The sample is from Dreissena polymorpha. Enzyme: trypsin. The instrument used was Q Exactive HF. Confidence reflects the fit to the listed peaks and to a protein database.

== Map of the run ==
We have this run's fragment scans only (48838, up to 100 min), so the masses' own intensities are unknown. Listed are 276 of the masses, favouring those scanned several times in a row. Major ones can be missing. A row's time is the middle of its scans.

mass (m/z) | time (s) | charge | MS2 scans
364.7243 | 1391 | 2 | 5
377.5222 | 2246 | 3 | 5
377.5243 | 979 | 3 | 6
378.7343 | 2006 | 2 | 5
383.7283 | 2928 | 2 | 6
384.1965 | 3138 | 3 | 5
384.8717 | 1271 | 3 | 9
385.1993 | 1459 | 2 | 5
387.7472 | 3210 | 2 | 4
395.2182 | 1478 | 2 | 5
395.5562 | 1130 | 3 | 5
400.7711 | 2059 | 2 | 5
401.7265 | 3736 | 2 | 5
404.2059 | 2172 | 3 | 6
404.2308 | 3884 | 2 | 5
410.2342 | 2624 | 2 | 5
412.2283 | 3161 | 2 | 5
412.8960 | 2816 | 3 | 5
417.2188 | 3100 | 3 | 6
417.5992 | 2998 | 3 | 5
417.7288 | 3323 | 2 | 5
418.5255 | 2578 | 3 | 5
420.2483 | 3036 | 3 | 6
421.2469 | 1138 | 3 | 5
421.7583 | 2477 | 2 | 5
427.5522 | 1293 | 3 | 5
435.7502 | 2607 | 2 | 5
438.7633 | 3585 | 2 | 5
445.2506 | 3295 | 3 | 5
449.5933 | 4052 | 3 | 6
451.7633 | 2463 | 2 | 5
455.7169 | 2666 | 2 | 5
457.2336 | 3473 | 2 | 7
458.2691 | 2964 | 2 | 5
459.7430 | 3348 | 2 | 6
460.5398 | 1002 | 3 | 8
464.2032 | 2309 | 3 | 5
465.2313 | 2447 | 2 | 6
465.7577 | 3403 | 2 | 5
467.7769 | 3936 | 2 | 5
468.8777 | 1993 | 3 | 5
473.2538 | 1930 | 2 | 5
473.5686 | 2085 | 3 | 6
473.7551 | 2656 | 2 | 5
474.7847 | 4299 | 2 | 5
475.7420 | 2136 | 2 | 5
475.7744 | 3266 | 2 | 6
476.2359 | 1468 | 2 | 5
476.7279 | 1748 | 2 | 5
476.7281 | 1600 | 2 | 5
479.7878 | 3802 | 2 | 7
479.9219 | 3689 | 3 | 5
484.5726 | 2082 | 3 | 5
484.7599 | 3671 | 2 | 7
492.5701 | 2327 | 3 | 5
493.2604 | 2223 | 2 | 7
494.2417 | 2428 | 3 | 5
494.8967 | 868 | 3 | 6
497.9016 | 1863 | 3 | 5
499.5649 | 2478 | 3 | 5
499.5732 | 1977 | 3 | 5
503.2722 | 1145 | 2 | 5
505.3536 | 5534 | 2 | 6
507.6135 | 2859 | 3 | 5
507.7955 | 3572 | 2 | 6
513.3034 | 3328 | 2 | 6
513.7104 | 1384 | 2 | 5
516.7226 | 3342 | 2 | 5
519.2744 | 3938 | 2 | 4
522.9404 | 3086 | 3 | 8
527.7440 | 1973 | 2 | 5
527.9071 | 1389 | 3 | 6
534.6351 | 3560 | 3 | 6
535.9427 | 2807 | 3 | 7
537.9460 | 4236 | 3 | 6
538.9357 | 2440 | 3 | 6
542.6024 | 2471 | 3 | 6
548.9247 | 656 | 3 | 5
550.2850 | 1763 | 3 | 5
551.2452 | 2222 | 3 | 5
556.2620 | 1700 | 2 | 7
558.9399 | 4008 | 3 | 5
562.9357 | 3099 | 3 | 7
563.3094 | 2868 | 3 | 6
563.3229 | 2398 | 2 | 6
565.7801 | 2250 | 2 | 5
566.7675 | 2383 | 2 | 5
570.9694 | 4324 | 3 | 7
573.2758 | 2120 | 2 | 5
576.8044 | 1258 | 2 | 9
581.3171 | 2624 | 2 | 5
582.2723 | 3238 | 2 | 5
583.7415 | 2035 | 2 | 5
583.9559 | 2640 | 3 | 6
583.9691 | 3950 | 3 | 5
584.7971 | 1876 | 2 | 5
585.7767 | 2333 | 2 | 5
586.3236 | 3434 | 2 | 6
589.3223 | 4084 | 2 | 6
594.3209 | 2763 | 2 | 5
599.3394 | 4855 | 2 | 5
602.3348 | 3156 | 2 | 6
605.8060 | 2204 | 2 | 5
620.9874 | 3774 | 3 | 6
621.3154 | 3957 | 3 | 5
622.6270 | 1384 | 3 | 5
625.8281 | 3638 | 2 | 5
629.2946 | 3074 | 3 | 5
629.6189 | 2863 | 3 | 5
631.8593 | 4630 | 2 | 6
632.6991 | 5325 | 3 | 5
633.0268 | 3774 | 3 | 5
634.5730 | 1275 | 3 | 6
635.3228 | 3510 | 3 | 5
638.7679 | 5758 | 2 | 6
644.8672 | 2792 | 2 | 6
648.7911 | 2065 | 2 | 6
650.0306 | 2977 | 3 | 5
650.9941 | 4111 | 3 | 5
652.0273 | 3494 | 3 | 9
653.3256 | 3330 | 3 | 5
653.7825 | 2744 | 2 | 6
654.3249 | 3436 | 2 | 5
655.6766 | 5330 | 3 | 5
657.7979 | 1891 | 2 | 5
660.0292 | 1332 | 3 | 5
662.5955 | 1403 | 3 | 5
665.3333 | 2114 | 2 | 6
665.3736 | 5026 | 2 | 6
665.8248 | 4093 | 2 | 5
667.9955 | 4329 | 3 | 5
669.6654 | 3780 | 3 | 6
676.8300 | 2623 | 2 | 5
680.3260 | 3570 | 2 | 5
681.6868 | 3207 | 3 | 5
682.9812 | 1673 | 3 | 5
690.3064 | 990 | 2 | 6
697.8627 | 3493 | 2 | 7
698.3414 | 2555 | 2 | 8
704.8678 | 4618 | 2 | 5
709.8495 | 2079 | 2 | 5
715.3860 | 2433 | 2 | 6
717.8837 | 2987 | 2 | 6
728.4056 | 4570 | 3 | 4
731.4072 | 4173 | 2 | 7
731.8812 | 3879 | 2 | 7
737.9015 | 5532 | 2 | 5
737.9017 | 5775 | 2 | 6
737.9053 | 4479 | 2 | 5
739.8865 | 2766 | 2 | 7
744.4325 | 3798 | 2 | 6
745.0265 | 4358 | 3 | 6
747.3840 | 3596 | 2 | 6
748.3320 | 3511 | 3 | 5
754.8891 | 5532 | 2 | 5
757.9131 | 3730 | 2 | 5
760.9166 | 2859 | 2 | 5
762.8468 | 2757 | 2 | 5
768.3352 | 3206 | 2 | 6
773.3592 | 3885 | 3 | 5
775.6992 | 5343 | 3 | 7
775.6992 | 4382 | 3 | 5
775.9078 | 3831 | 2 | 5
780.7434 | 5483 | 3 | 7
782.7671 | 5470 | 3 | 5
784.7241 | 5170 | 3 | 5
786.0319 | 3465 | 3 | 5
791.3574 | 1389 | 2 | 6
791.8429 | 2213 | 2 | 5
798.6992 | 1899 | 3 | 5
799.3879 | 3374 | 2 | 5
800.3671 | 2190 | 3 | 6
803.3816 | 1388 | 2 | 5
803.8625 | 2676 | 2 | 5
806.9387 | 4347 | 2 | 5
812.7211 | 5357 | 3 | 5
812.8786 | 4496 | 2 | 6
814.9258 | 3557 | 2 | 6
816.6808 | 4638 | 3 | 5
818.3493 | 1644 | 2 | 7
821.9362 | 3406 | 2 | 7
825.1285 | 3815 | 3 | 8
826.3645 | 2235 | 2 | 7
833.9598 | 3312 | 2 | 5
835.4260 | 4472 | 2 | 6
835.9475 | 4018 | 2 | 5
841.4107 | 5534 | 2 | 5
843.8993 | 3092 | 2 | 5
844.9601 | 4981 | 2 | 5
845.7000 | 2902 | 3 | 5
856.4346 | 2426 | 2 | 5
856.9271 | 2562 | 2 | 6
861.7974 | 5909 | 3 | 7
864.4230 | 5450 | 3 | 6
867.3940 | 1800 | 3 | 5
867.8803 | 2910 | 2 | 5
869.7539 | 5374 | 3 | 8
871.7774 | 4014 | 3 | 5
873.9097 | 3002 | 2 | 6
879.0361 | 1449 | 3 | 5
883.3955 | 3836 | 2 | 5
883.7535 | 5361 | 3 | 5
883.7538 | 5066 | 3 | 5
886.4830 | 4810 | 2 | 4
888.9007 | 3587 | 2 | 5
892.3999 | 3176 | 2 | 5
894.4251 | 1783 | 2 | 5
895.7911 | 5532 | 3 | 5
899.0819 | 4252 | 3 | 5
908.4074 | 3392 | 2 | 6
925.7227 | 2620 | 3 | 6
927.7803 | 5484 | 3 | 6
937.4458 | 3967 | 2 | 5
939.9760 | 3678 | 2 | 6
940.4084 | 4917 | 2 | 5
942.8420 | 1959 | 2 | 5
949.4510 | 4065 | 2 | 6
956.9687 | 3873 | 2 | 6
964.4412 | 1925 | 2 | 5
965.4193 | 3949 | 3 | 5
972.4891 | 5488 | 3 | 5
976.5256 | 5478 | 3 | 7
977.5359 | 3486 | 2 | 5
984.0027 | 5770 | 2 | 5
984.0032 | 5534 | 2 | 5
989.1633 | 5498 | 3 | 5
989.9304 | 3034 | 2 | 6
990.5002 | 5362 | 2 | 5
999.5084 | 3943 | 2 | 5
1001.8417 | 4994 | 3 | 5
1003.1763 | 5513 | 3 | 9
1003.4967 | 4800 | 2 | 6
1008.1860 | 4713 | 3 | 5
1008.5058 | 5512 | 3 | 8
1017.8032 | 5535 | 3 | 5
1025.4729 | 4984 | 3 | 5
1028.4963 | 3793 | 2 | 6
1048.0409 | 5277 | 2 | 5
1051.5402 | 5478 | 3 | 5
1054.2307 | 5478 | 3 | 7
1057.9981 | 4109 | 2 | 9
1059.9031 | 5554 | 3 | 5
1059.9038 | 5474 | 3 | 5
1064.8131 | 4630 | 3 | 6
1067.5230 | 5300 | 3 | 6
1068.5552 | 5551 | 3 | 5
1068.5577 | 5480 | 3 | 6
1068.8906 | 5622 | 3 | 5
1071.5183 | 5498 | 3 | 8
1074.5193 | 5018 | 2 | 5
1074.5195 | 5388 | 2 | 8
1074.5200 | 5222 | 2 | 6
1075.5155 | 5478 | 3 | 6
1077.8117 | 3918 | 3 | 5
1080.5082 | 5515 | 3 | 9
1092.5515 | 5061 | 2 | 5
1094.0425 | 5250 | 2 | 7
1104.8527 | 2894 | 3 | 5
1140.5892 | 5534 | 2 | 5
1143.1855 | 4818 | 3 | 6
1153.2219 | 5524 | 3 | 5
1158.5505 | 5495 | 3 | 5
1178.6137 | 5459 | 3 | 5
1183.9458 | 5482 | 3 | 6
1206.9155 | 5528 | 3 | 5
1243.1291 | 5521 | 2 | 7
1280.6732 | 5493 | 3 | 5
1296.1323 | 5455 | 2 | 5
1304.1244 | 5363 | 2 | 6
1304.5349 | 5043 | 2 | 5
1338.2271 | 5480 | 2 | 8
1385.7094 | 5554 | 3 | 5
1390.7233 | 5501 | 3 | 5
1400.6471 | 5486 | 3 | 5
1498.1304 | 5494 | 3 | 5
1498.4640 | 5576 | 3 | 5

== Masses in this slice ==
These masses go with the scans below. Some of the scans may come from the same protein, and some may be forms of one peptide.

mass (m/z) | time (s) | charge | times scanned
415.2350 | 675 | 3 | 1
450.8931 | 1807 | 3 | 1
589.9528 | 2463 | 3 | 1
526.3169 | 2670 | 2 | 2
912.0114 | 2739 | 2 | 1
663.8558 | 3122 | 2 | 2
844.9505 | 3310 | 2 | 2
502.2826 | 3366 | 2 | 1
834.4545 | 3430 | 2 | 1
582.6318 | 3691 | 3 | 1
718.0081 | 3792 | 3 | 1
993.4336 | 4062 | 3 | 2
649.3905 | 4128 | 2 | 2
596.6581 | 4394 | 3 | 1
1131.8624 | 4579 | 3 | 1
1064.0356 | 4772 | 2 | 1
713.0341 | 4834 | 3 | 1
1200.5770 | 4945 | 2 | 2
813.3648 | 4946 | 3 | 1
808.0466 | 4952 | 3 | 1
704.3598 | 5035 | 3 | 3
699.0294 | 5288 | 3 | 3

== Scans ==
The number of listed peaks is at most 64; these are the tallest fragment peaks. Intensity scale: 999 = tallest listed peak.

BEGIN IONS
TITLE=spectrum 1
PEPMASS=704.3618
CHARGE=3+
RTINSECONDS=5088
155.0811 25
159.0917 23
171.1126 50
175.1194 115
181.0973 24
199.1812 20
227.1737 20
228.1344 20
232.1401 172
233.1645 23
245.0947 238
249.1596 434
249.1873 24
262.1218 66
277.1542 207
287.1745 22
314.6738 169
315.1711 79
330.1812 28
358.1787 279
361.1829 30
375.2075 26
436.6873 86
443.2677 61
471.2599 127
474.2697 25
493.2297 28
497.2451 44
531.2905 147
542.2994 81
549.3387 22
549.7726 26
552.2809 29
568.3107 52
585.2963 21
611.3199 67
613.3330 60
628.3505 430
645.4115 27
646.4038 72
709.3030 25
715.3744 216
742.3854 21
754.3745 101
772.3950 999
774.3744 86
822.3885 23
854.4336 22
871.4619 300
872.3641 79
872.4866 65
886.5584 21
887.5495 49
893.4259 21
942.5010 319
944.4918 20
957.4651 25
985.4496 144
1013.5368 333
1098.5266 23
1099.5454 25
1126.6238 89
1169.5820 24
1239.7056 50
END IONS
Hits:
* LYYGMPM(ox)SLAAVGLPGLEGR [0.45]
* LYYGM(ox)PMSLAAVGLPGLEGR [0.20]
* LYYGMPM(ox)LSAAVGLPGLEGR [0.20]
Annotation for the leading candidate: [(175.1194, "y1 +R"), (232.1401, "y2 +G"), (361.1829, "y3 +E"), (181.0973, "y3(2+)"), (474.2697, "y4 +L"), (531.2905, "y5 +G"), (628.3505, "y6 +P"), (314.6738, "y6(2+)"), (1239.7056, "y13"), (277.1542, "b2 +LY"), (497.2451, "b4 +YG"), (872.3641, "b7 +MPM(ox)"), (611.3199, "y6-NH3"), (249.1596, "a2"), (228.1344, "int. AVG")]

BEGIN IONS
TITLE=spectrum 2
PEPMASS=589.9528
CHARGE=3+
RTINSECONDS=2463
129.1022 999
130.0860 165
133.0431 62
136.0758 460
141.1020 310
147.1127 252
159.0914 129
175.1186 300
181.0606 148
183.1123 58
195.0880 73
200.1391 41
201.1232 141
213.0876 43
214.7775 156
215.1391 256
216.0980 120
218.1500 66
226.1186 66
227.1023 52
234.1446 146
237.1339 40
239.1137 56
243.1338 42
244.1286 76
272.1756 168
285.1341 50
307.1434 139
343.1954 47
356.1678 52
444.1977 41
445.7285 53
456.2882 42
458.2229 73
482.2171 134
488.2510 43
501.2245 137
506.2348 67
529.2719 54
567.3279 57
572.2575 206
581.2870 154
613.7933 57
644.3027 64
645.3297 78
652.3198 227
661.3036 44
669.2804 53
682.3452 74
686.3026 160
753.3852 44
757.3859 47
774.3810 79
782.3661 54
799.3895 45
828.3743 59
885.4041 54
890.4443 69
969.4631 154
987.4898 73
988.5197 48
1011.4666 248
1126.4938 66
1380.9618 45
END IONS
Hits:
* IWDKVDPDLNAGHC(cam)K [0.99]
Annotation: [(147.1127, "y1 +K"), (307.1434, "y2 +C(cam)"), (444.1977, "y3 +H"), (501.2245, "y4 +G"), (572.2575, "y5 +A"), (686.3026, "y6 +N"), (799.3895, "y7 +L"), (1011.4666, "y9 +PD"), (506.2348, "y9(2+)"), (1126.4938, "y10 +D"), (757.3859, "b6"), (969.4631, "b8 +PD"), (129.1022, "y1-H2O"), (130.0860, "y1-NH3"), (669.2804, "y6-NH3"), (782.3661, "y7-NH3"), (272.1756, "a2"), (343.1954, "int. DKV"), (458.2229, "int. DKVD"), (133.0431, "immonium C(cam)"), (159.0914, "immonium W")]
Further peaks fit a co-eluting peptide: LDEREAGNTEAVC(cam)FR, 3+, precursor 589.61. Ions: y1 175.1186, y3 482.2171, y4 581.2870, y5 652.3198, b8 885.4041

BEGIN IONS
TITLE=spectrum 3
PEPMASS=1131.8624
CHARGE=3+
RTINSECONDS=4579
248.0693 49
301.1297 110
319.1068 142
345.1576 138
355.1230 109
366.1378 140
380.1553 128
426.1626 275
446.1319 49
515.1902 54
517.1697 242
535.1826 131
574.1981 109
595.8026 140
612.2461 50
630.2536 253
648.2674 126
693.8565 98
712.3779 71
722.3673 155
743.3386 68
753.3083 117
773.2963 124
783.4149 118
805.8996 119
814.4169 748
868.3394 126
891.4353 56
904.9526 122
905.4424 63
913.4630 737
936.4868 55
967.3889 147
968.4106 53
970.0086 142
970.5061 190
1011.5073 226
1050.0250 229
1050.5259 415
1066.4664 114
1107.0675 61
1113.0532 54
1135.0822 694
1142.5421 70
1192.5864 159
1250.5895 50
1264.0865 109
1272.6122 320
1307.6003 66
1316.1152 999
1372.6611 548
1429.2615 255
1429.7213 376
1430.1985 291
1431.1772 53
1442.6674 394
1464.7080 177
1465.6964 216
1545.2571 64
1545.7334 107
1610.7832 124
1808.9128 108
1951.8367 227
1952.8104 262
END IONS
Hits:
* ESSC(cam)ALLSC(cam)DGIC(cam)LPTPSGPVC(cam)EEQVITRR at M+2 [0.90]
Annotation: [(595.8026, "y9(2+)"), (693.8565, "y11(2+) +PV"), (722.3673, "y12(2+) +G"), (814.4169, "y14(2+) +PS"), (913.4630, "y16(2+) +PT"), (970.0086, "y17(2+) +L"), (1050.0250, "y18(2+) +C(cam)"), (1135.0822, "y20(2+) +GI"), (1192.5864, "y21(2+) +D"), (1272.6122, "y22(2+) +C(cam)"), (1316.1152, "y23(2+) +S"), (1372.6611, "y24(2+) +L"), (1464.7080, "y26(2+) +AL"), (535.1826, "b5"), (648.2674, "b6 +L"), (1610.7832, "y14-NH3"), (805.8996, "y14-NH3(2+)"), (1808.9128, "y16-NH3"), (904.9526, "y16-NH3(2+)"), (1264.0865, "y22-NH3(2+)"), (1307.6003, "y23-NH3(2+)"), (446.1319, "b4-H2O"), (517.1697, "b5-H2O"), (630.2536, "b6-H2O"), (743.3386, "b7-H2O"), (248.0693, "int. SC(cam)"), (319.1068, "int. SC(cam)A"), (345.1576, "int. C(cam)AL"), (970.5061, "y17(2+) iso1"), (1050.5259, "y18(2+) iso1")]

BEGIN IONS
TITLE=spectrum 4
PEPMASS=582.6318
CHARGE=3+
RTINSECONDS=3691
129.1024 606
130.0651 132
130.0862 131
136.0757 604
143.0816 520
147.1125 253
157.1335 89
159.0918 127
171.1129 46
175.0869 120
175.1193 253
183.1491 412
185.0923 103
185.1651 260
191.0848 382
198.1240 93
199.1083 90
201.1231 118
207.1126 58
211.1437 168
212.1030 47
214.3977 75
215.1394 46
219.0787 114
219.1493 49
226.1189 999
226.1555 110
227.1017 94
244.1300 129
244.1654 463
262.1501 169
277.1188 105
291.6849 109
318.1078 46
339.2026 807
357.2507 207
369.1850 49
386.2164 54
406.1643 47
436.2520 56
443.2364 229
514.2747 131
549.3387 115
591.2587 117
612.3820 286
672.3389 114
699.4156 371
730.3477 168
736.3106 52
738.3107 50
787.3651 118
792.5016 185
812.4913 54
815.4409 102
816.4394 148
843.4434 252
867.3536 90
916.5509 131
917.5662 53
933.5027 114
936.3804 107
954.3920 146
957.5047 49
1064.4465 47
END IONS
Hits:
* MERLEALIDGTAGPGGR at M+3 [0.90]
Annotation: [(175.1193, "y1 +R"), (386.2164, "y4 +PGG"), (443.2364, "y5 +G"), (514.2747, "y6 +A"), (672.3389, "y8 +GT"), (787.3651, "y9 +D"), (730.3477, "b6"), (843.4434, "b7 +L"), (369.1850, "y4-NH3"), (815.4409, "a7"), (816.4394, "a7 iso1")]

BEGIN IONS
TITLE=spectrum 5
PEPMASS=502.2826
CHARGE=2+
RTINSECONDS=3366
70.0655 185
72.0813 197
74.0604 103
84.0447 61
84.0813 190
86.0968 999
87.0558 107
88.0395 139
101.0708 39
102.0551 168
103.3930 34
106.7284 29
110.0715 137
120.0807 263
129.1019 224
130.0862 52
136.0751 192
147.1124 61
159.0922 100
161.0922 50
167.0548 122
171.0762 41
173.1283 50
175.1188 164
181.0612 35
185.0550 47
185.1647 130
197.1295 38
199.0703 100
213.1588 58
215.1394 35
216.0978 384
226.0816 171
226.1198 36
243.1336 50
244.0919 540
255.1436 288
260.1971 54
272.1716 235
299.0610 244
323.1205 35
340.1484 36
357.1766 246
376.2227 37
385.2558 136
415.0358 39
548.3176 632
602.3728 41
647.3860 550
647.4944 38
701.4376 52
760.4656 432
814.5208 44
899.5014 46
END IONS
Hits:
* NELVYIPR [0.99]
Annotation: [(175.1188, "y1 +R"), (272.1716, "y2 +P"), (385.2558, "y3 +I"), (548.3176, "y4 +Y"), (647.3860, "y5 +V"), (760.4656, "y6 +L"), (244.0919, "b2 +NE"), (357.1766, "b3 +L"), (255.1436, "y2-NH3"), (226.0816, "b2-H2O"), (340.1484, "b3-NH3"), (87.0558, "a1"), (216.0978, "a2"), (185.1647, "int. LV-CO"), (213.1588, "int. LV"), (215.1394, "int. EL-CO"), (243.1336, "int. EL"), (376.2227, "int. LVY"), (70.0655, "immonium P"), (72.0813, "immonium V"), (84.0447, "immonium E-H2O"), (86.0968, "immonium L/I"), (102.0551, "immonium E"), (136.0751, "immonium Y")]

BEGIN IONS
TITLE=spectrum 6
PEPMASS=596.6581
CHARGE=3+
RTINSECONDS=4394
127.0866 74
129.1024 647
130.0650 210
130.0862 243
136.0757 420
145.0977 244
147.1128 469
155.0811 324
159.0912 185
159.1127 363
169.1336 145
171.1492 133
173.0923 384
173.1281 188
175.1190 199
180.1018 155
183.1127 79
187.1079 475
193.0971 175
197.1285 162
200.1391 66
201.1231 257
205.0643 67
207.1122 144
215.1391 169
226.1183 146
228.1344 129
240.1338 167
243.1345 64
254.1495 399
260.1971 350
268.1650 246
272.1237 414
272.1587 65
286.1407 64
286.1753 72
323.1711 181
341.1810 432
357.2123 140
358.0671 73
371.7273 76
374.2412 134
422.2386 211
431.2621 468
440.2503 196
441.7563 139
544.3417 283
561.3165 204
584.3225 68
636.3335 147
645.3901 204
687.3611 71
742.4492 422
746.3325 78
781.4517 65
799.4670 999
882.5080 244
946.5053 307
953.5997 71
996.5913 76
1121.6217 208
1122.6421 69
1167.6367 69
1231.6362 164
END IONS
Hits:
* ATVSVVGDIM(ox)GPTLGNLK [0.99]
Annotation: [(147.1128, "y1 +K"), (260.1971, "y2 +L"), (374.2412, "y3 +N"), (431.2621, "y4 +G"), (544.3417, "y5 +L"), (645.3901, "y6 +T"), (742.4492, "y7 +P"), (371.7273, "y7(2+)"), (799.4670, "y8 +G"), (946.5053, "y9 +M(ox)"), (1231.6362, "y12 +GDI"), (173.0923, "b2 +AT"), (272.1587, "b3 +V"), (129.1024, "y1-H2O"), (130.0862, "y1-NH3"), (357.2123, "y3-NH3"), (781.4517, "y8-H2O"), (882.5080, "y9-CH4SO"), (1167.6367, "y12-CH4SO"), (155.0811, "b2-H2O"), (254.1495, "b3-H2O"), (341.1810, "b4-H2O"), (440.2503, "b5-H2O"), (145.0977, "a2"), (159.1127, "int. VS-CO"), (173.1281, "int. TV-CO"), (183.1127, "int. TV-H2O"), (187.1079, "int. VS"), (197.1285, "int. TL-H2O"), (200.1391, "int. NL-CO"), (201.1231, "int. TV"), (205.0643, "int. M(ox)G"), (215.1391, "int. TL"), (228.1344, "int. NL"), (268.1650, "int. VSV-H2O"), (272.1237, "int. VGD"), (286.1407, "int. GDI"), (286.1753, "int. VSV")]

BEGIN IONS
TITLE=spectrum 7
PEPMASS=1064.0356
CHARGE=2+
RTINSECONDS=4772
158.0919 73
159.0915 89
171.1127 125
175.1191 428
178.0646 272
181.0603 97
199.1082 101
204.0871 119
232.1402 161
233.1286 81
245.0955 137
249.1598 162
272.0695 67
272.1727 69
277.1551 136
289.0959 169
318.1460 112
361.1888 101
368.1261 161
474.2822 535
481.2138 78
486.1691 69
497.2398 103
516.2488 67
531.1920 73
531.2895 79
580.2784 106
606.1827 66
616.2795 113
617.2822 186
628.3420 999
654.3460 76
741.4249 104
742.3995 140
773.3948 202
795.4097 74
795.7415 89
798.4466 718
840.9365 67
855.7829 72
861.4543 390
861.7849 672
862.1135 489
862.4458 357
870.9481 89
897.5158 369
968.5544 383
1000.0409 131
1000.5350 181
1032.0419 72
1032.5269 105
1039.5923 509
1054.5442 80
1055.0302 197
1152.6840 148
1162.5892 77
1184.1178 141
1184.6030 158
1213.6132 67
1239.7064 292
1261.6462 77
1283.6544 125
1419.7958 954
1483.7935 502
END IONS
Hits:
* LYYGM(ox)PM(ox)SLAAVGLPGLEGR [0.99]
Annotation: [(175.1191, "y1 +R"), (232.1402, "y2 +G"), (531.2895, "y5 +GLE"), (628.3420, "y6 +P"), (741.4249, "y7 +L"), (798.4466, "y8 +G"), (897.5158, "y9 +V"), (968.5544, "y10 +A"), (1039.5923, "y11 +A"), (1152.6840, "y12 +L"), (1239.7064, "y13 +S"), (1483.7935, "y15 +PM(ox)"), (742.3995, "y15(2+)"), (277.1551, "b2 +LY"), (497.2398, "b4 +YG"), (158.0919, "y1-NH3"), (1419.7958, "y15-CH4SO"), (580.2784, "b5-CH4SO"), (249.1598, "a2"), (1032.0419, "parent-CH4SO(2+)"), (1055.0302, "parent-H2O(2+)"), (171.1127, "int. AV"), (245.0955, "int. M(ox)P"), (368.1261, "int. YGM(ox)"), (516.2488, "int. PM(ox)SLA"), (531.1920, "int. YYGM(ox)")]

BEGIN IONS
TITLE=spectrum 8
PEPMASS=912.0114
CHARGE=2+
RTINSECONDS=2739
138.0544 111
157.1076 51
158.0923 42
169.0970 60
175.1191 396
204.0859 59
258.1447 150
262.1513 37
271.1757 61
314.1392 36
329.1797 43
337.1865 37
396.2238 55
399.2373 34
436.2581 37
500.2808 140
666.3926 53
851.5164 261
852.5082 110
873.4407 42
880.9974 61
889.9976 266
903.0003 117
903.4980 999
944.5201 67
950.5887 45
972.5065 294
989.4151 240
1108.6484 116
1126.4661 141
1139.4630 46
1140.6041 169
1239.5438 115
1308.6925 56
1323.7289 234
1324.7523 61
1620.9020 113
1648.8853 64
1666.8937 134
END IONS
Hits:
* RTIENTGTVPAPAVQIR [0.99]
Annotation: [(175.1191, "y1 +R"), (851.5164, "y8"), (950.5887, "y9 +V"), (1108.6484, "y11 +GT"), (1323.7289, "y13 +NT"), (1666.8937, "y16 +TIE"), (500.2808, "b4"), (873.4407, "b8"), (972.5065, "b9 +V"), (1140.6041, "b11 +PA"), (1308.6925, "b13 +PA"), (1648.8853, "b16 +VQI"), (157.1076, "y1-H2O"), (158.0923, "y1-NH3"), (271.1757, "y2-NH3"), (399.2373, "y3-NH3"), (666.3926, "y6-NH3"), (944.5201, "a9"), (1620.9020, "a16"), (903.0003, "parent-H2O(2+)"), (903.4980, "parent-NH3(2+)"), (169.0970, "int. PA"), (258.1447, "int. GTV"), (337.1865, "int. PAPA"), (396.2238, "int. PAVQ"), (436.2581, "int. PAPAV")]

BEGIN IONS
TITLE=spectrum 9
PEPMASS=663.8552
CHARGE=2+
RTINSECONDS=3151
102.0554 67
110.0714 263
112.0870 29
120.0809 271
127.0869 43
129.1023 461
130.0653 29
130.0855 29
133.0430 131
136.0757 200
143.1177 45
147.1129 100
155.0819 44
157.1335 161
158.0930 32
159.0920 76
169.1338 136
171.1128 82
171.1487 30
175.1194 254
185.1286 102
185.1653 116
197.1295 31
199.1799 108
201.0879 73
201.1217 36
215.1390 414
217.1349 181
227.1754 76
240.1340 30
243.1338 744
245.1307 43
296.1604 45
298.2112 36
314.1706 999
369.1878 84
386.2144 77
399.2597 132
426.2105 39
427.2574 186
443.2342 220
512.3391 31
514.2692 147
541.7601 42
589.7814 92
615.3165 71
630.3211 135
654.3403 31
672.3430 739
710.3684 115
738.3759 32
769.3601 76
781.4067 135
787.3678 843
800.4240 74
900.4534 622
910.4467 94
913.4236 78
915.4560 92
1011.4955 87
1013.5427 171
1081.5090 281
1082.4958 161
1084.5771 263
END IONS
Hits:
* LEALIDGTAGPGGR [0.99]
Annotation: [(175.1194, "y1 +R"), (386.2144, "y4 +PGG"), (443.2342, "y5 +G"), (514.2692, "y6 +A"), (615.3165, "y7 +T"), (672.3430, "y8 +G"), (787.3678, "y9 +D"), (900.4534, "y10 +I"), (1013.5427, "y11 +L"), (1084.5771, "y12 +A"), (243.1338, "b2 +LE"), (314.1706, "b3 +A"), (427.2574, "b4 +L"), (158.0930, "y1-NH3"), (369.1878, "y4-NH3"), (426.2105, "y5-NH3"), (654.3403, "y8-H2O"), (769.3601, "y9-H2O"), (296.1604, "b3-H2O"), (215.1390, "a2"), (399.2597, "a4"), (127.0869, "int. GP-CO"), (155.0819, "int. GP"), (157.1335, "int. AL-CO"), (185.1286, "int. AL"), (199.1799, "int. LI-CO"), (201.0879, "int. EA"), (227.1754, "int. LI"), (298.2112, "int. ALI"), (102.0554, "immonium E"), (112.0870, "immonium R-NH3")]

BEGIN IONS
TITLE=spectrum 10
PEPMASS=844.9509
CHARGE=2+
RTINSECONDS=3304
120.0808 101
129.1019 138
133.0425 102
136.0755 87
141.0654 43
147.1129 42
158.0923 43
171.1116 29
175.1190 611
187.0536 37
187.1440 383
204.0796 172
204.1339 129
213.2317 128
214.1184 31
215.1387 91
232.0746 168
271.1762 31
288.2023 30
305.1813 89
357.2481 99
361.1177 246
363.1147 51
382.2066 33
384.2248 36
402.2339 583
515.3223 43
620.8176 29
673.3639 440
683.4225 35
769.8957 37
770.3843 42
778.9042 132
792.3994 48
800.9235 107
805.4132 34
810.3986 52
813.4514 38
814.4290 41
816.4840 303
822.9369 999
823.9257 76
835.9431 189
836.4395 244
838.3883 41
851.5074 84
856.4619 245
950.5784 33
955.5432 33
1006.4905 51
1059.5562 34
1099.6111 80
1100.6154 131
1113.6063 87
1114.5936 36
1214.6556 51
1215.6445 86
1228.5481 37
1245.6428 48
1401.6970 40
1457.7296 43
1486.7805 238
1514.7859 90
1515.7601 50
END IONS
Hits:
* TIENTGTVPAPAVQIR with a sodium ion in place of a proton (+21.982 Da) (unlocalised) [0.40]
Annotation: [(175.1190, "y1 +R"), (288.2023, "y2 +I"), (683.4225, "y6"), (851.5074, "y8 +PA"), (950.5784, "y9 +V"), (215.1387, "b2 +TI"), (838.3883, "b8"), (1006.4905, "b10 +PA"), (1401.6970, "b14"), (1514.7859, "b15 +I"), (158.0923, "y1-NH3"), (271.1762, "y2-NH3"), (1457.7296, "y14-NH3"), (187.1440, "a2"), (810.3986, "a8"), (1486.7805, "a15"), (835.9431, "parent-H2O(2+)"), (836.4395, "parent-NH3(2+)")]

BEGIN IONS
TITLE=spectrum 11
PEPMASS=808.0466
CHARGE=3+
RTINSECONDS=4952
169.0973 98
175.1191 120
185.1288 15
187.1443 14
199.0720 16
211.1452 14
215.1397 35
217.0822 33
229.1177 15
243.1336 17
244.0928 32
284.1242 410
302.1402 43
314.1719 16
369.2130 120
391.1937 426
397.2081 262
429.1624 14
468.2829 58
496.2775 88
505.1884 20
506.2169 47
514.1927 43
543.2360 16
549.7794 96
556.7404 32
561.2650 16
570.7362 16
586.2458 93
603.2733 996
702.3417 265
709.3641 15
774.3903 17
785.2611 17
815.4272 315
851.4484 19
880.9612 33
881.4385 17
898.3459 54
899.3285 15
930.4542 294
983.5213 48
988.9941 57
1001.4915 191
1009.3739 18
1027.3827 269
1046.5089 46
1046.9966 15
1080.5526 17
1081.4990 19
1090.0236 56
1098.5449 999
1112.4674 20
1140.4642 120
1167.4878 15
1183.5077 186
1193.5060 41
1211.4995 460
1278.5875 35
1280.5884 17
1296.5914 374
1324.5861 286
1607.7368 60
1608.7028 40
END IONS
Hits:
* GGESDSETIELALPADLVPDSER + a sodium ion in place of a proton (+21.982 Da) (site open) [0.90]
Annotation: [(175.1191, "y1 +R"), (391.1937, "y3 +SE"), (506.2169, "y4 +D"), (603.2733, "y5 +P"), (302.1402, "y5(2+)"), (702.3417, "y6 +V"), (815.4272, "y7 +L"), (930.4542, "y8 +D"), (1001.4915, "y9 +A"), (1098.5449, "y10 +P"), (549.7794, "y10(2+)"), (988.9941, "y18(2+)"), (1046.5089, "y19(2+) +D"), (1090.0236, "y20(2+) +S"), (244.0928, "b3 +GGE"), (785.2611, "b8"), (898.3459, "b9 +I"), (1027.3827, "b10 +E"), (1140.4642, "b11 +L"), (1211.4995, "b12 +A"), (1324.5861, "b13 +L"), (586.2458, "y5-NH3"), (1009.3739, "b10-H2O"), (1112.4674, "a11"), (1183.5077, "a12"), (1296.5914, "a13"), (169.0973, "int. PA"), (185.1288, "int. LA"), (187.1443, "int. TI-CO"), (199.0720, "int. ES-H2O"), (211.1452, "int. LP"), (215.1397, "int. TI"), (217.0822, "int. ES"), (229.1177, "int. DL"), (243.1336, "int. IE"), (284.1242, "int. PAD"), (314.1719, "int. ELA"), (397.2081, "int. LPAD"), (429.1624, "int. PDSE"), (496.2775, "int. PADLV")]

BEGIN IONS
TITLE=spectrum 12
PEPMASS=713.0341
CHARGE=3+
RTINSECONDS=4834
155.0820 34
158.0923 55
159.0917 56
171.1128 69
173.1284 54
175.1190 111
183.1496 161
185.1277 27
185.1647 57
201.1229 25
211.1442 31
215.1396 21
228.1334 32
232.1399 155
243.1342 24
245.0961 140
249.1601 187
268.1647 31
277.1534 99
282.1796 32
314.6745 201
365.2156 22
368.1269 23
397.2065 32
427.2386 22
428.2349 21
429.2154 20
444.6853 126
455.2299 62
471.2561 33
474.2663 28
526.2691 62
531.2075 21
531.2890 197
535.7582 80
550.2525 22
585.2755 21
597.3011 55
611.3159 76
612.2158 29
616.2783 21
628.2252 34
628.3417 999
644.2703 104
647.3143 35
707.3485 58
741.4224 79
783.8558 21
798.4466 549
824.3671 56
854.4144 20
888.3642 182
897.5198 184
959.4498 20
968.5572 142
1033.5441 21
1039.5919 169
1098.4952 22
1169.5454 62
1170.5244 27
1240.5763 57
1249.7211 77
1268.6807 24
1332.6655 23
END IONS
Hits: no confident match

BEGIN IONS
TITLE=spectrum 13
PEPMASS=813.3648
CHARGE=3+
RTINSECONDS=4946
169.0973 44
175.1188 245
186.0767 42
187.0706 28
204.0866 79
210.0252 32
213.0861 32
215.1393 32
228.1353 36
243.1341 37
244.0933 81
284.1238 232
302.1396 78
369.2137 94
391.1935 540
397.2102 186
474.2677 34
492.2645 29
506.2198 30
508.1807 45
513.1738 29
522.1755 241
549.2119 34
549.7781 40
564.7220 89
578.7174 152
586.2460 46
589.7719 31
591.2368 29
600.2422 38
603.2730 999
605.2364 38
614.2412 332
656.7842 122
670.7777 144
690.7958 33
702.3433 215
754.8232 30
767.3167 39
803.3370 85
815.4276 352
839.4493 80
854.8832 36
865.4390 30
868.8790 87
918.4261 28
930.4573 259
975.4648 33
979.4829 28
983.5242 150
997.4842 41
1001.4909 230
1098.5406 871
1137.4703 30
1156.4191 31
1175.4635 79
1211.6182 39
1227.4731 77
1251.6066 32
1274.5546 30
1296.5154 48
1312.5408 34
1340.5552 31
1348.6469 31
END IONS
Relative to scan 11, this peptide measures about 15.95 Da heavier. The peaks in common include scan 11's y5, y5(2+), y6, y7, y8, y9, y10 and y10(2+). Moved by the same mass: that scan's b11 to 1156.4191, b12 to 1227.4731, b13 to 1340.5552.
Hits:
* GGESDSETIELALPADLVPDSER, carrying a calcium ion in place of two protons (+37.947 Da) at an undetermined site [0.90]
Annotation: [(175.1188, "y1 +R"), (391.1935, "y3 +SE"), (506.2198, "y4 +D"), (603.2730, "y5 +P"), (302.1396, "y5(2+)"), (702.3433, "y6 +V"), (815.4276, "y7 +L"), (930.4573, "y8 +D"), (1001.4909, "y9 +A"), (1098.5406, "y10 +P"), (549.7781, "y10(2+)"), (1211.6182, "y11 +L"), (244.0933, "b3 +GGE"), (1156.4191, "b11"), (1227.4731, "b12 +A"), (1340.5552, "b13 +L"), (586.2460, "y5-NH3"), (169.0973, "int. PA"), (187.0706, "int. GE"), (213.0861, "int. PD"), (215.1393, "int. TI"), (243.1341, "int. IE"), (284.1238, "int. PAD"), (397.2102, "int. LPAD")]

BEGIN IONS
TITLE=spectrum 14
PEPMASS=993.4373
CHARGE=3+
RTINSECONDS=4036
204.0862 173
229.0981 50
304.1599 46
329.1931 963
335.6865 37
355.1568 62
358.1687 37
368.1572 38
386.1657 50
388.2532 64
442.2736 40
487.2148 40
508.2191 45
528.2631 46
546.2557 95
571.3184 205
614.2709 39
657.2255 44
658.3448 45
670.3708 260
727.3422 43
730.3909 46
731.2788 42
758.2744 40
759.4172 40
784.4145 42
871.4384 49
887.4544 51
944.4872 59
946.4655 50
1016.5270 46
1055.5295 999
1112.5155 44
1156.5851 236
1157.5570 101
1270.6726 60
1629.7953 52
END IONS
Hits:
* GGDGSDWTGSC(cam)GTGGTAGQLTPSSNPMIPGR [0.60]
Annotation: [(329.1931, "y3 +PGR"), (442.2736, "y4 +I"), (670.3708, "y6 +PM"), (335.6865, "y6(2+)"), (784.4145, "y7 +N"), (871.4384, "y8 +S"), (1055.5295, "y10 +PS"), (528.2631, "y10(2+)"), (1156.5851, "y11 +T"), (657.2255, "b7-H2O"), (758.2744, "b8-H2O"), (229.0981, "int. PM"), (358.1687, "int. TAGQ"), (386.1657, "int. PSSN")]

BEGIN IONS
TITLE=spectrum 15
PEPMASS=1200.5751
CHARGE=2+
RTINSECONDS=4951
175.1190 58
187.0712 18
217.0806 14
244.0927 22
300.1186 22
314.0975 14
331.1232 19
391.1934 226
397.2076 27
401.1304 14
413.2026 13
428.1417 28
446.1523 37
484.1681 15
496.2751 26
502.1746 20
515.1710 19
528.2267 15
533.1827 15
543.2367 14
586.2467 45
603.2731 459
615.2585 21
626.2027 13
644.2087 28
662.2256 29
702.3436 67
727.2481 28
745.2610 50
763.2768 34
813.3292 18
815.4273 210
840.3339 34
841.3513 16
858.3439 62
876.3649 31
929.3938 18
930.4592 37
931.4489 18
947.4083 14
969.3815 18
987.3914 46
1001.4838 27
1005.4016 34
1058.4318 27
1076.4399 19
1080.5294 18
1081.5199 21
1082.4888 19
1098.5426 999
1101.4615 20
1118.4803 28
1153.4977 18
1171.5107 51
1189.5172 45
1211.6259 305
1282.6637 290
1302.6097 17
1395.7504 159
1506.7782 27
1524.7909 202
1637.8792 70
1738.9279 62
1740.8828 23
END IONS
Compared with scan 11, this peptide measures about 21.98 Da lighter. Shared peaks include scan 11's y1, y3, y5, y6, y7, y8, y9 and y10. Moved by the same mass: scan 11's b8 to 763.2768, b9 to 876.3649, b10 to 1005.4016, b11 to 1118.4803, b12 to 1189.5172.
Hits:
* GGESDSETIELALPADLVPDSER [0.99]
Annotation: [(175.1190, "y1 +R"), (391.1934, "y3 +SE"), (603.2731, "y5 +PD"), (702.3436, "y6 +V"), (815.4273, "y7 +L"), (930.4592, "y8 +D"), (1001.4838, "y9 +A"), (1098.5426, "y10 +P"), (1211.6259, "y11 +L"), (1282.6637, "y12 +A"), (1395.7504, "y13 +L"), (1524.7909, "y14 +E"), (1637.8792, "y15 +I"), (1738.9279, "y16 +T"), (244.0927, "b3 +GGE"), (331.1232, "b4 +S"), (446.1523, "b5 +D"), (533.1827, "b6 +S"), (662.2256, "b7 +E"), (763.2768, "b8 +T"), (876.3649, "b9 +I"), (1005.4016, "b10 +E"), (1118.4803, "b11 +L"), (1189.5172, "b12 +A"), (1302.6097, "b13 +L"), (586.2467, "y5-NH3"), (1080.5294, "y10-H2O"), (1081.5199, "y10-NH3"), (1506.7782, "y14-H2O"), (428.1417, "b5-H2O"), (515.1710, "b6-H2O"), (644.2087, "b7-H2O"), (745.2610, "b8-H2O"), (858.3439, "b9-H2O"), (987.3914, "b10-H2O"), (1171.5107, "b12-H2O"), (187.0712, "int. GE"), (217.0806, "int. ES"), (300.1186, "int. PDS"), (397.2076, "int. LPAD"), (496.2751, "int. PADLV")]

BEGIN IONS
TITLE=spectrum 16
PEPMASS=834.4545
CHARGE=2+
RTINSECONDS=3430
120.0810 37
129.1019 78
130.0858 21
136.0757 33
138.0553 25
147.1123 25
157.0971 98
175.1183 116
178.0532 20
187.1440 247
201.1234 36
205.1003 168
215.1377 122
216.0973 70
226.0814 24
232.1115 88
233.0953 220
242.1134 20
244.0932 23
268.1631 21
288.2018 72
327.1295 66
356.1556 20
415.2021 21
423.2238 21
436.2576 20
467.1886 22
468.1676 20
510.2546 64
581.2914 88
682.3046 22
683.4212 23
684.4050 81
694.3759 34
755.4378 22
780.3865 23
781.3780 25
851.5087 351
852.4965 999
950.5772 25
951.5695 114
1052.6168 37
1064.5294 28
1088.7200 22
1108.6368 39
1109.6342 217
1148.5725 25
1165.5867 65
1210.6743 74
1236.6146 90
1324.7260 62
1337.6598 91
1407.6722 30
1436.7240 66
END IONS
Hits:
* TIENTGTVPAPAVQ(deam)IR [0.95]
Annotation: [(175.1183, "y1 +R"), (288.2018, "y2 +I"), (684.4050, "y6"), (755.4378, "y7 +A"), (852.4965, "y8 +P"), (951.5695, "y9 +V"), (1052.6168, "y10 +T"), (1109.6342, "y11 +G"), (1210.6743, "y12 +T"), (1324.7260, "y13 +N"), (215.1377, "b2 +TI"), (1436.7240, "y14-NH3"), (1064.5294, "b11-NH3"), (187.1440, "a2"), (201.1234, "int. TV"), (216.0973, "int. NT"), (226.0814, "int. EN-H2O"), (244.0932, "int. EN"), (436.2576, "int. PAPAV")]

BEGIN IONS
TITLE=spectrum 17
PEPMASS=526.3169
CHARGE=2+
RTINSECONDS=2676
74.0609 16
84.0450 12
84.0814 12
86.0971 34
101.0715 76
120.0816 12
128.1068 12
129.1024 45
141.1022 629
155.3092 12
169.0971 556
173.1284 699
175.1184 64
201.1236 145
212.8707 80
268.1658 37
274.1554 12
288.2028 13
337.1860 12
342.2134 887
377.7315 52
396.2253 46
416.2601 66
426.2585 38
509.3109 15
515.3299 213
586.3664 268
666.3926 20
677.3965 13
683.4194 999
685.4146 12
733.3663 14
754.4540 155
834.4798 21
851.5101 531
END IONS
Relative to scan 8, the neutral mass is about 771.39 Da lighter. Shared peaks include scan 8's y1 and y8. Moved by the same mass: scan 8's b9 to 201.1236 (b2 here).
Hits:
* TVPAPAVQIR [0.99]
Annotation: [(175.1184, "y1 +R"), (288.2028, "y2 +I"), (416.2601, "y3 +Q"), (515.3299, "y4 +V"), (586.3664, "y5 +A"), (683.4194, "y6 +P"), (342.2134, "y6(2+)"), (754.4540, "y7 +A"), (377.7315, "y7(2+)"), (851.5101, "y8 +P"), (426.2585, "y8(2+)"), (201.1236, "b2 +TV"), (666.3926, "y6-NH3"), (834.4798, "y8-NH3"), (74.0609, "a1"), (173.1284, "a2"), (141.1022, "int. PA-CO"), (169.0971, "int. PA"), (268.1658, "int. VPA"), (337.1860, "int. PAPA"), (396.2253, "int. PAVQ"), (509.3109, "int. PAVQI"), (84.0450, "immonium Q-NH3"), (86.0971, "immonium L/I"), (101.0715, "immonium Q")]

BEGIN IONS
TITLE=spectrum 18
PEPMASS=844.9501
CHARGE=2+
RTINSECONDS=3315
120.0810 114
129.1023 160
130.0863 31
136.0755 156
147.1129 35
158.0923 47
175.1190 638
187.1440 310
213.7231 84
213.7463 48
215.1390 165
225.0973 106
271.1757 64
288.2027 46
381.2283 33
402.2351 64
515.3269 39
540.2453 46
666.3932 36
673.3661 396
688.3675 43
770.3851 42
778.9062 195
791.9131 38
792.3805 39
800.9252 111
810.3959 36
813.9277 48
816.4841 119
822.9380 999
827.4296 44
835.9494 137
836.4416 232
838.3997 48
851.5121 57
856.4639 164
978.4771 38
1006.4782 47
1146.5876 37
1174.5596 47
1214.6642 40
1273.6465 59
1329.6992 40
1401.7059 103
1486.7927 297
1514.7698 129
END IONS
Hits:
* TIENTGTVPAPAVQIR plus a sodium ion in place of a proton (+21.982 Da), site not determined [0.30]
Annotation: [(175.1190, "y1 +R"), (288.2027, "y2 +I"), (515.3269, "y4 +VQ"), (851.5121, "y8"), (215.1390, "b2 +TI"), (838.3997, "b8"), (1006.4782, "b10 +PA"), (1174.5596, "b12 +PA"), (1273.6465, "b13 +V"), (1401.7059, "b14 +Q"), (1514.7698, "b15 +I"), (158.0923, "y1-NH3"), (271.1757, "y2-NH3"), (666.3932, "y6-NH3"), (187.1440, "a2"), (810.3959, "a8"), (1486.7927, "a15"), (835.9494, "parent-H2O(2+)"), (836.4416, "parent-NH3(2+)")]

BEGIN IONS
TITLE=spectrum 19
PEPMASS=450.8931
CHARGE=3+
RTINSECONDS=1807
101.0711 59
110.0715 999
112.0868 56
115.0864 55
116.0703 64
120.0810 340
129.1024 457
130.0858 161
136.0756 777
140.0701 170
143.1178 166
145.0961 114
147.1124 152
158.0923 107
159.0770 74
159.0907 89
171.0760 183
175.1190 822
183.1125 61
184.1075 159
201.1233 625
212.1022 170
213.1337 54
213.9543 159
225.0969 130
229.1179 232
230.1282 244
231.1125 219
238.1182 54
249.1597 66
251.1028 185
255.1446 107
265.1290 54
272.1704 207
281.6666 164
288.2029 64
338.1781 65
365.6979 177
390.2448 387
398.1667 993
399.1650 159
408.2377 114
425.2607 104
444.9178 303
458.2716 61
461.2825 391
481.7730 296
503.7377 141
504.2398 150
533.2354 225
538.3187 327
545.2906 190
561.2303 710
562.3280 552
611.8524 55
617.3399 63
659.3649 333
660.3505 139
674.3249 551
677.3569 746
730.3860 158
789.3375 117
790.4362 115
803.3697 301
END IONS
Hits:
* QT(-h2o)ADYLDTASKR [0.75]
* QTAD(-h2o)YLDTASKR [0.10]
The doubt is over which residue is modified.
Annotation for the leading candidate: [(175.1190, "y1 +R"), (390.2448, "y3 +SK"), (461.2825, "y4 +A"), (562.3280, "y5 +T"), (281.6666, "y5(2+)"), (677.3569, "y6 +D"), (790.4362, "y7 +L"), (212.1022, "b2 +QT(-h2o)"), (398.1667, "b4 +AD"), (561.2303, "b5 +Y"), (789.3375, "b7 +LD"), (158.0923, "y1-NH3"), (265.1290, "b3-H2O"), (101.0711, "a1"), (184.1075, "a2"), (255.1446, "a3"), (533.2354, "a5"), (159.0770, "int. AS"), (201.1233, "int. LD-CO"), (229.1179, "int. LD"), (112.0868, "immonium R-NH3"), (136.0756, "immonium Y")]

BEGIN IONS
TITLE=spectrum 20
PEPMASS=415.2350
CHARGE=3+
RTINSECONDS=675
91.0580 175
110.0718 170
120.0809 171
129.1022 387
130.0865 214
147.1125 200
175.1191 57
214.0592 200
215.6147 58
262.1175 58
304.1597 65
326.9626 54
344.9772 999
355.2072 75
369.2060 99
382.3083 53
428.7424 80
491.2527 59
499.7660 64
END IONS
Hits: no reliable match

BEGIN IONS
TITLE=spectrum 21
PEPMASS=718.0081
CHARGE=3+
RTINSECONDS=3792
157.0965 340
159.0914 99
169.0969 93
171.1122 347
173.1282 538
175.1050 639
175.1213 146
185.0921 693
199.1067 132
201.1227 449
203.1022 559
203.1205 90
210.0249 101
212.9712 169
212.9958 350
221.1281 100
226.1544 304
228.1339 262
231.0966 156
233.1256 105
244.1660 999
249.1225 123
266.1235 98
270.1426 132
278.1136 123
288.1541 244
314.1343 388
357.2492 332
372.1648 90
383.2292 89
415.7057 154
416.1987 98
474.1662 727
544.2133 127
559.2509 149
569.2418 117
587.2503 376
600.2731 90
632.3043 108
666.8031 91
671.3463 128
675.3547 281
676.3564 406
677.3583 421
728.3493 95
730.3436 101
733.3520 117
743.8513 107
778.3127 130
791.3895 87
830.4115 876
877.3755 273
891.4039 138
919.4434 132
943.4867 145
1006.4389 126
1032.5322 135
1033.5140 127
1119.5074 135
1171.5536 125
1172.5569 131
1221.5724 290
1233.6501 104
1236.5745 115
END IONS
Hits:
* TTEVSFHQYDLPTC(cam)DLPK at M+1 [0.99]
Annotation: [(244.1660, "y2 +PK"), (357.2492, "y3 +L"), (632.3043, "y5 +C(cam)D"), (733.3520, "y6 +T"), (830.4115, "y7 +P"), (415.7057, "y7(2+)"), (943.4867, "y8 +L"), (1221.5724, "y10 +YD"), (743.8513, "y12(2+) +HQ"), (203.1022, "b2 +TT"), (226.1544, "y2-H2O"), (666.8031, "y11-NH3(2+)"), (185.0921, "b2-H2O"), (314.1343, "b3-H2O"), (175.1050, "a2"), (372.1648, "int. SFH"), (474.1662, "int. PTC(cam)D"), (544.2133, "int. HQYD"), (587.2503, "int. PTC(cam)DL")]

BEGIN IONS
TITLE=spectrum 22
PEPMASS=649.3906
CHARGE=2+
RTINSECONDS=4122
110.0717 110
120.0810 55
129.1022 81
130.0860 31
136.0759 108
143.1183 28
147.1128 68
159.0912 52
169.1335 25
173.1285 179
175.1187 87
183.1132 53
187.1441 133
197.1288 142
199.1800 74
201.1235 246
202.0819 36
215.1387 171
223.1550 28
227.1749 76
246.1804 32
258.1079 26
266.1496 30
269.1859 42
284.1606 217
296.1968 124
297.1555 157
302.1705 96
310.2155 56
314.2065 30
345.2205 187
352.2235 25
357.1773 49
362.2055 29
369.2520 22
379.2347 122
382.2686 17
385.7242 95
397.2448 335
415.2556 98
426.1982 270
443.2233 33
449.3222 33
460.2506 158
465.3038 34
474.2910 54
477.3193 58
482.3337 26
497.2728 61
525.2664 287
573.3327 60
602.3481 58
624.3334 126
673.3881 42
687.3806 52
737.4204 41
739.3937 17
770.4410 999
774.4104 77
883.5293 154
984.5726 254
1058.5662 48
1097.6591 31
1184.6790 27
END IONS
Hits:
* LSITLPAQEVVK [0.99]
Annotation: [(147.1128, "y1 +K"), (246.1804, "y2 +V"), (474.2910, "y4 +EV"), (602.3481, "y5 +Q"), (673.3881, "y6 +A"), (770.4410, "y7 +P"), (385.7242, "y7(2+)"), (883.5293, "y8 +L"), (984.5726, "y9 +T"), (1097.6591, "y10 +I"), (1184.6790, "y11 +S"), (201.1235, "b2 +LS"), (314.2065, "b3 +I"), (415.2556, "b4 +T"), (129.1022, "y1-H2O"), (130.0860, "y1-NH3"), (183.1132, "b2-H2O"), (296.1968, "b3-H2O"), (397.2448, "b4-H2O"), (173.1285, "a2"), (187.1441, "int. IT-CO"), (197.1288, "int. IT-H2O"), (215.1387, "int. IT"), (258.1079, "int. QE"), (284.1606, "int. SIT-H2O"), (297.1555, "int. PAQ"), (302.1705, "int. SIT"), (357.1773, "int. QEV"), (426.1982, "int. PAQE"), (525.2664, "int. PAQEV"), (624.3334, "int. PAQEVV")]

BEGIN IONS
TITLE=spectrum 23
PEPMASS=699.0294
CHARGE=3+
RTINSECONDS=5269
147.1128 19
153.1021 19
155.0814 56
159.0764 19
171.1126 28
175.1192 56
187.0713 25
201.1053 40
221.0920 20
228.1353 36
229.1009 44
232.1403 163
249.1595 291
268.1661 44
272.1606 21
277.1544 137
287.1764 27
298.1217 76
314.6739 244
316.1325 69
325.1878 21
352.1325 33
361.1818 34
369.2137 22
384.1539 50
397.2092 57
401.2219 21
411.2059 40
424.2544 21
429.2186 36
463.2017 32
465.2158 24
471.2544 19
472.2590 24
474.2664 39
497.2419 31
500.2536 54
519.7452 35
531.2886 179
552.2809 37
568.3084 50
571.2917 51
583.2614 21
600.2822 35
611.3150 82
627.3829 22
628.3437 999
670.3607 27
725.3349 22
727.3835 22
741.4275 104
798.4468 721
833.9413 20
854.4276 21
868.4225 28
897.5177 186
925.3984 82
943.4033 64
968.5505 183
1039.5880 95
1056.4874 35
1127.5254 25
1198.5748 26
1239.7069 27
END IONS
Against scan 7, the neutral mass is about 31.99 Da lighter. Recurring here: that scan's y5, y6, y7, y8, y9, y10, y11 and y13.
Hits:
* LYYGMPMSLAAVGLPGLEGR [0.99]
Annotation: [(175.1192, "y1 +R"), (232.1403, "y2 +G"), (361.1818, "y3 +E"), (474.2664, "y4 +L"), (531.2886, "y5 +G"), (628.3437, "y6 +P"), (314.6739, "y6(2+)"), (741.4275, "y7 +L"), (798.4468, "y8 +G"), (897.5177, "y9 +V"), (968.5505, "y10 +A"), (1039.5880, "y11 +A"), (1239.7069, "y13 +SL"), (277.1544, "b2 +LY"), (497.2419, "b4 +YG"), (725.3349, "b6 +MP"), (943.4033, "b8 +MS"), (1056.4874, "b9 +L"), (1127.5254, "b10 +A"), (1198.5748, "b11 +A"), (611.3150, "y6-NH3"), (925.3984, "b8-H2O"), (249.1595, "a2"), (155.0814, "int. PG"), (159.0764, "int. EG-CO"), (171.1126, "int. AV"), (187.0713, "int. EG"), (201.1053, "int. MP-CO"), (221.0920, "int. YG"), (228.1353, "int. AVG"), (229.1009, "int. MP"), (268.1661, "int. GLP"), (272.1606, "int. SLA"), (298.1217, "int. PMS-H2O"), (316.1325, "int. PMS"), (325.1878, "int. GLPG"), (352.1325, "int. YGM"), (384.1539, "int. YYG"), (397.2092, "int. PGLE"), (429.2186, "int. PMSL"), (500.2536, "int. PMSLA"), (571.2917, "int. PMSLAA")]

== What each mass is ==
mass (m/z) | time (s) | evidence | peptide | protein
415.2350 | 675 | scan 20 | unknown | -
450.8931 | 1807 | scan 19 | QT(-h2o)ADYLDTASKR (site uncertain) | Uncharacterized protein (A0A9D4QKP6)
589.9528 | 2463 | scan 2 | IWDKVDPDLNAGHC(cam)K | Sushi domain-containing protein (A0A9D4RI95)
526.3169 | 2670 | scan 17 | TVPAPAVQIR | Uncharacterized protein (A0A9D4QKP6)
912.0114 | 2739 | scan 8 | RTIENTGTVPAPAVQIR | Uncharacterized protein (A0A9D4QKP6)
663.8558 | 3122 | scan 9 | LEALIDGTAGPGGR | Sushi domain-containing protein (A0A9D4RI95)
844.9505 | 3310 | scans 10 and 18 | TIENTGTVPAPAVQIR, carrying a sodium ion in place of a proton (+21.982 Da) at an undetermined site (only a guess) | Uncharacterized protein (A0A9D4QKP6), if the peptide is right
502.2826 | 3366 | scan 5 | NELVYIPR | Uncharacterized protein (A0A9D4H375)
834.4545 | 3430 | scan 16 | TIENTGTVPAPAVQ(deam)IR | Uncharacterized protein (A0A9D4QKP6)
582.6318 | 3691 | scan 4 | MERLEALIDGTAGPGGR at M+3 | Sushi domain-containing protein (A0A9D4RI95)
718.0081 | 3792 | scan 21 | TTEVSFHQYDLPTC(cam)DLPK at M+1 | Uncharacterized protein (A0A9D4H375)
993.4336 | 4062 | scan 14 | GGDGSDWTGSC(cam)GTGGTAGQLTPSSNPMIPGR (uncertain) | Sushi domain-containing protein (A0A9D4RI95), if the peptide is right
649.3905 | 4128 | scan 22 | LSITLPAQEVVK | Sushi domain-containing protein (A0A9D4RI95)
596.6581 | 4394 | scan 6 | ATVSVVGDIM(ox)GPTLGNLK | Uncharacterized protein (A0A9D4QKP6)
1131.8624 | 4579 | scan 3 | ESSC(cam)ALLSC(cam)DGIC(cam)LPTPSGPVC(cam)EEQVITRR at M+2 | Sushi domain-containing protein (A0A9D4RI95)
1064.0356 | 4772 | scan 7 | LYYGM(ox)PM(ox)SLAAVGLPGLEGR | Uncharacterized protein (A0A9D4QKP6)
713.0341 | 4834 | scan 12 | unknown | -
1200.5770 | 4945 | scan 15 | GGESDSETIELALPADLVPDSER | Uncharacterized protein (A0A9D4QKP6)
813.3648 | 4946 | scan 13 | GGESDSETIELALPADLVPDSER and a calcium ion in place of two protons (+37.947 Da), position not fixed by the fragments | Uncharacterized protein (A0A9D4QKP6)
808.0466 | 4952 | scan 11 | GGESDSETIELALPADLVPDSER, carrying a sodium ion in place of a proton (+21.982 Da) at an undetermined site | Uncharacterized protein (A0A9D4QKP6)
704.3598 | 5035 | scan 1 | LYYGMPM(ox)SLAAVGLPGLEGR (only a guess) | Uncharacterized protein (A0A9D4QKP6), if the peptide is right
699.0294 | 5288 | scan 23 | LYYGMPMSLAAVGLPGLEGR | Uncharacterized protein (A0A9D4QKP6)

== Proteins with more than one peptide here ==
- Scans 2, 3, 4, 9 and 22: 5 peptides of Sushi domain-containing protein (DPMN_031693, A0A9D4RI95). These scans cover residues 122-166, 360-376 and 409-420 of its 466 residues. Scan 14 may belong here too.
- Scans 5 and 21: 2 peptides of Uncharacterized protein (DPMN_130621, A0A9D4H375). These scans cover residues 61-68 and 279-296 of its 513 residues.
- Scans 6, 7, 8, 11, 13, 15, 16, 17, 19 and 23: 7 peptides of Uncharacterized protein (DPMN_108189, A0A9D4QKP6). These scans cover residues 53-100 and 292-332 of its 1010 residues. Scans 1, 10 and 18 may belong here too.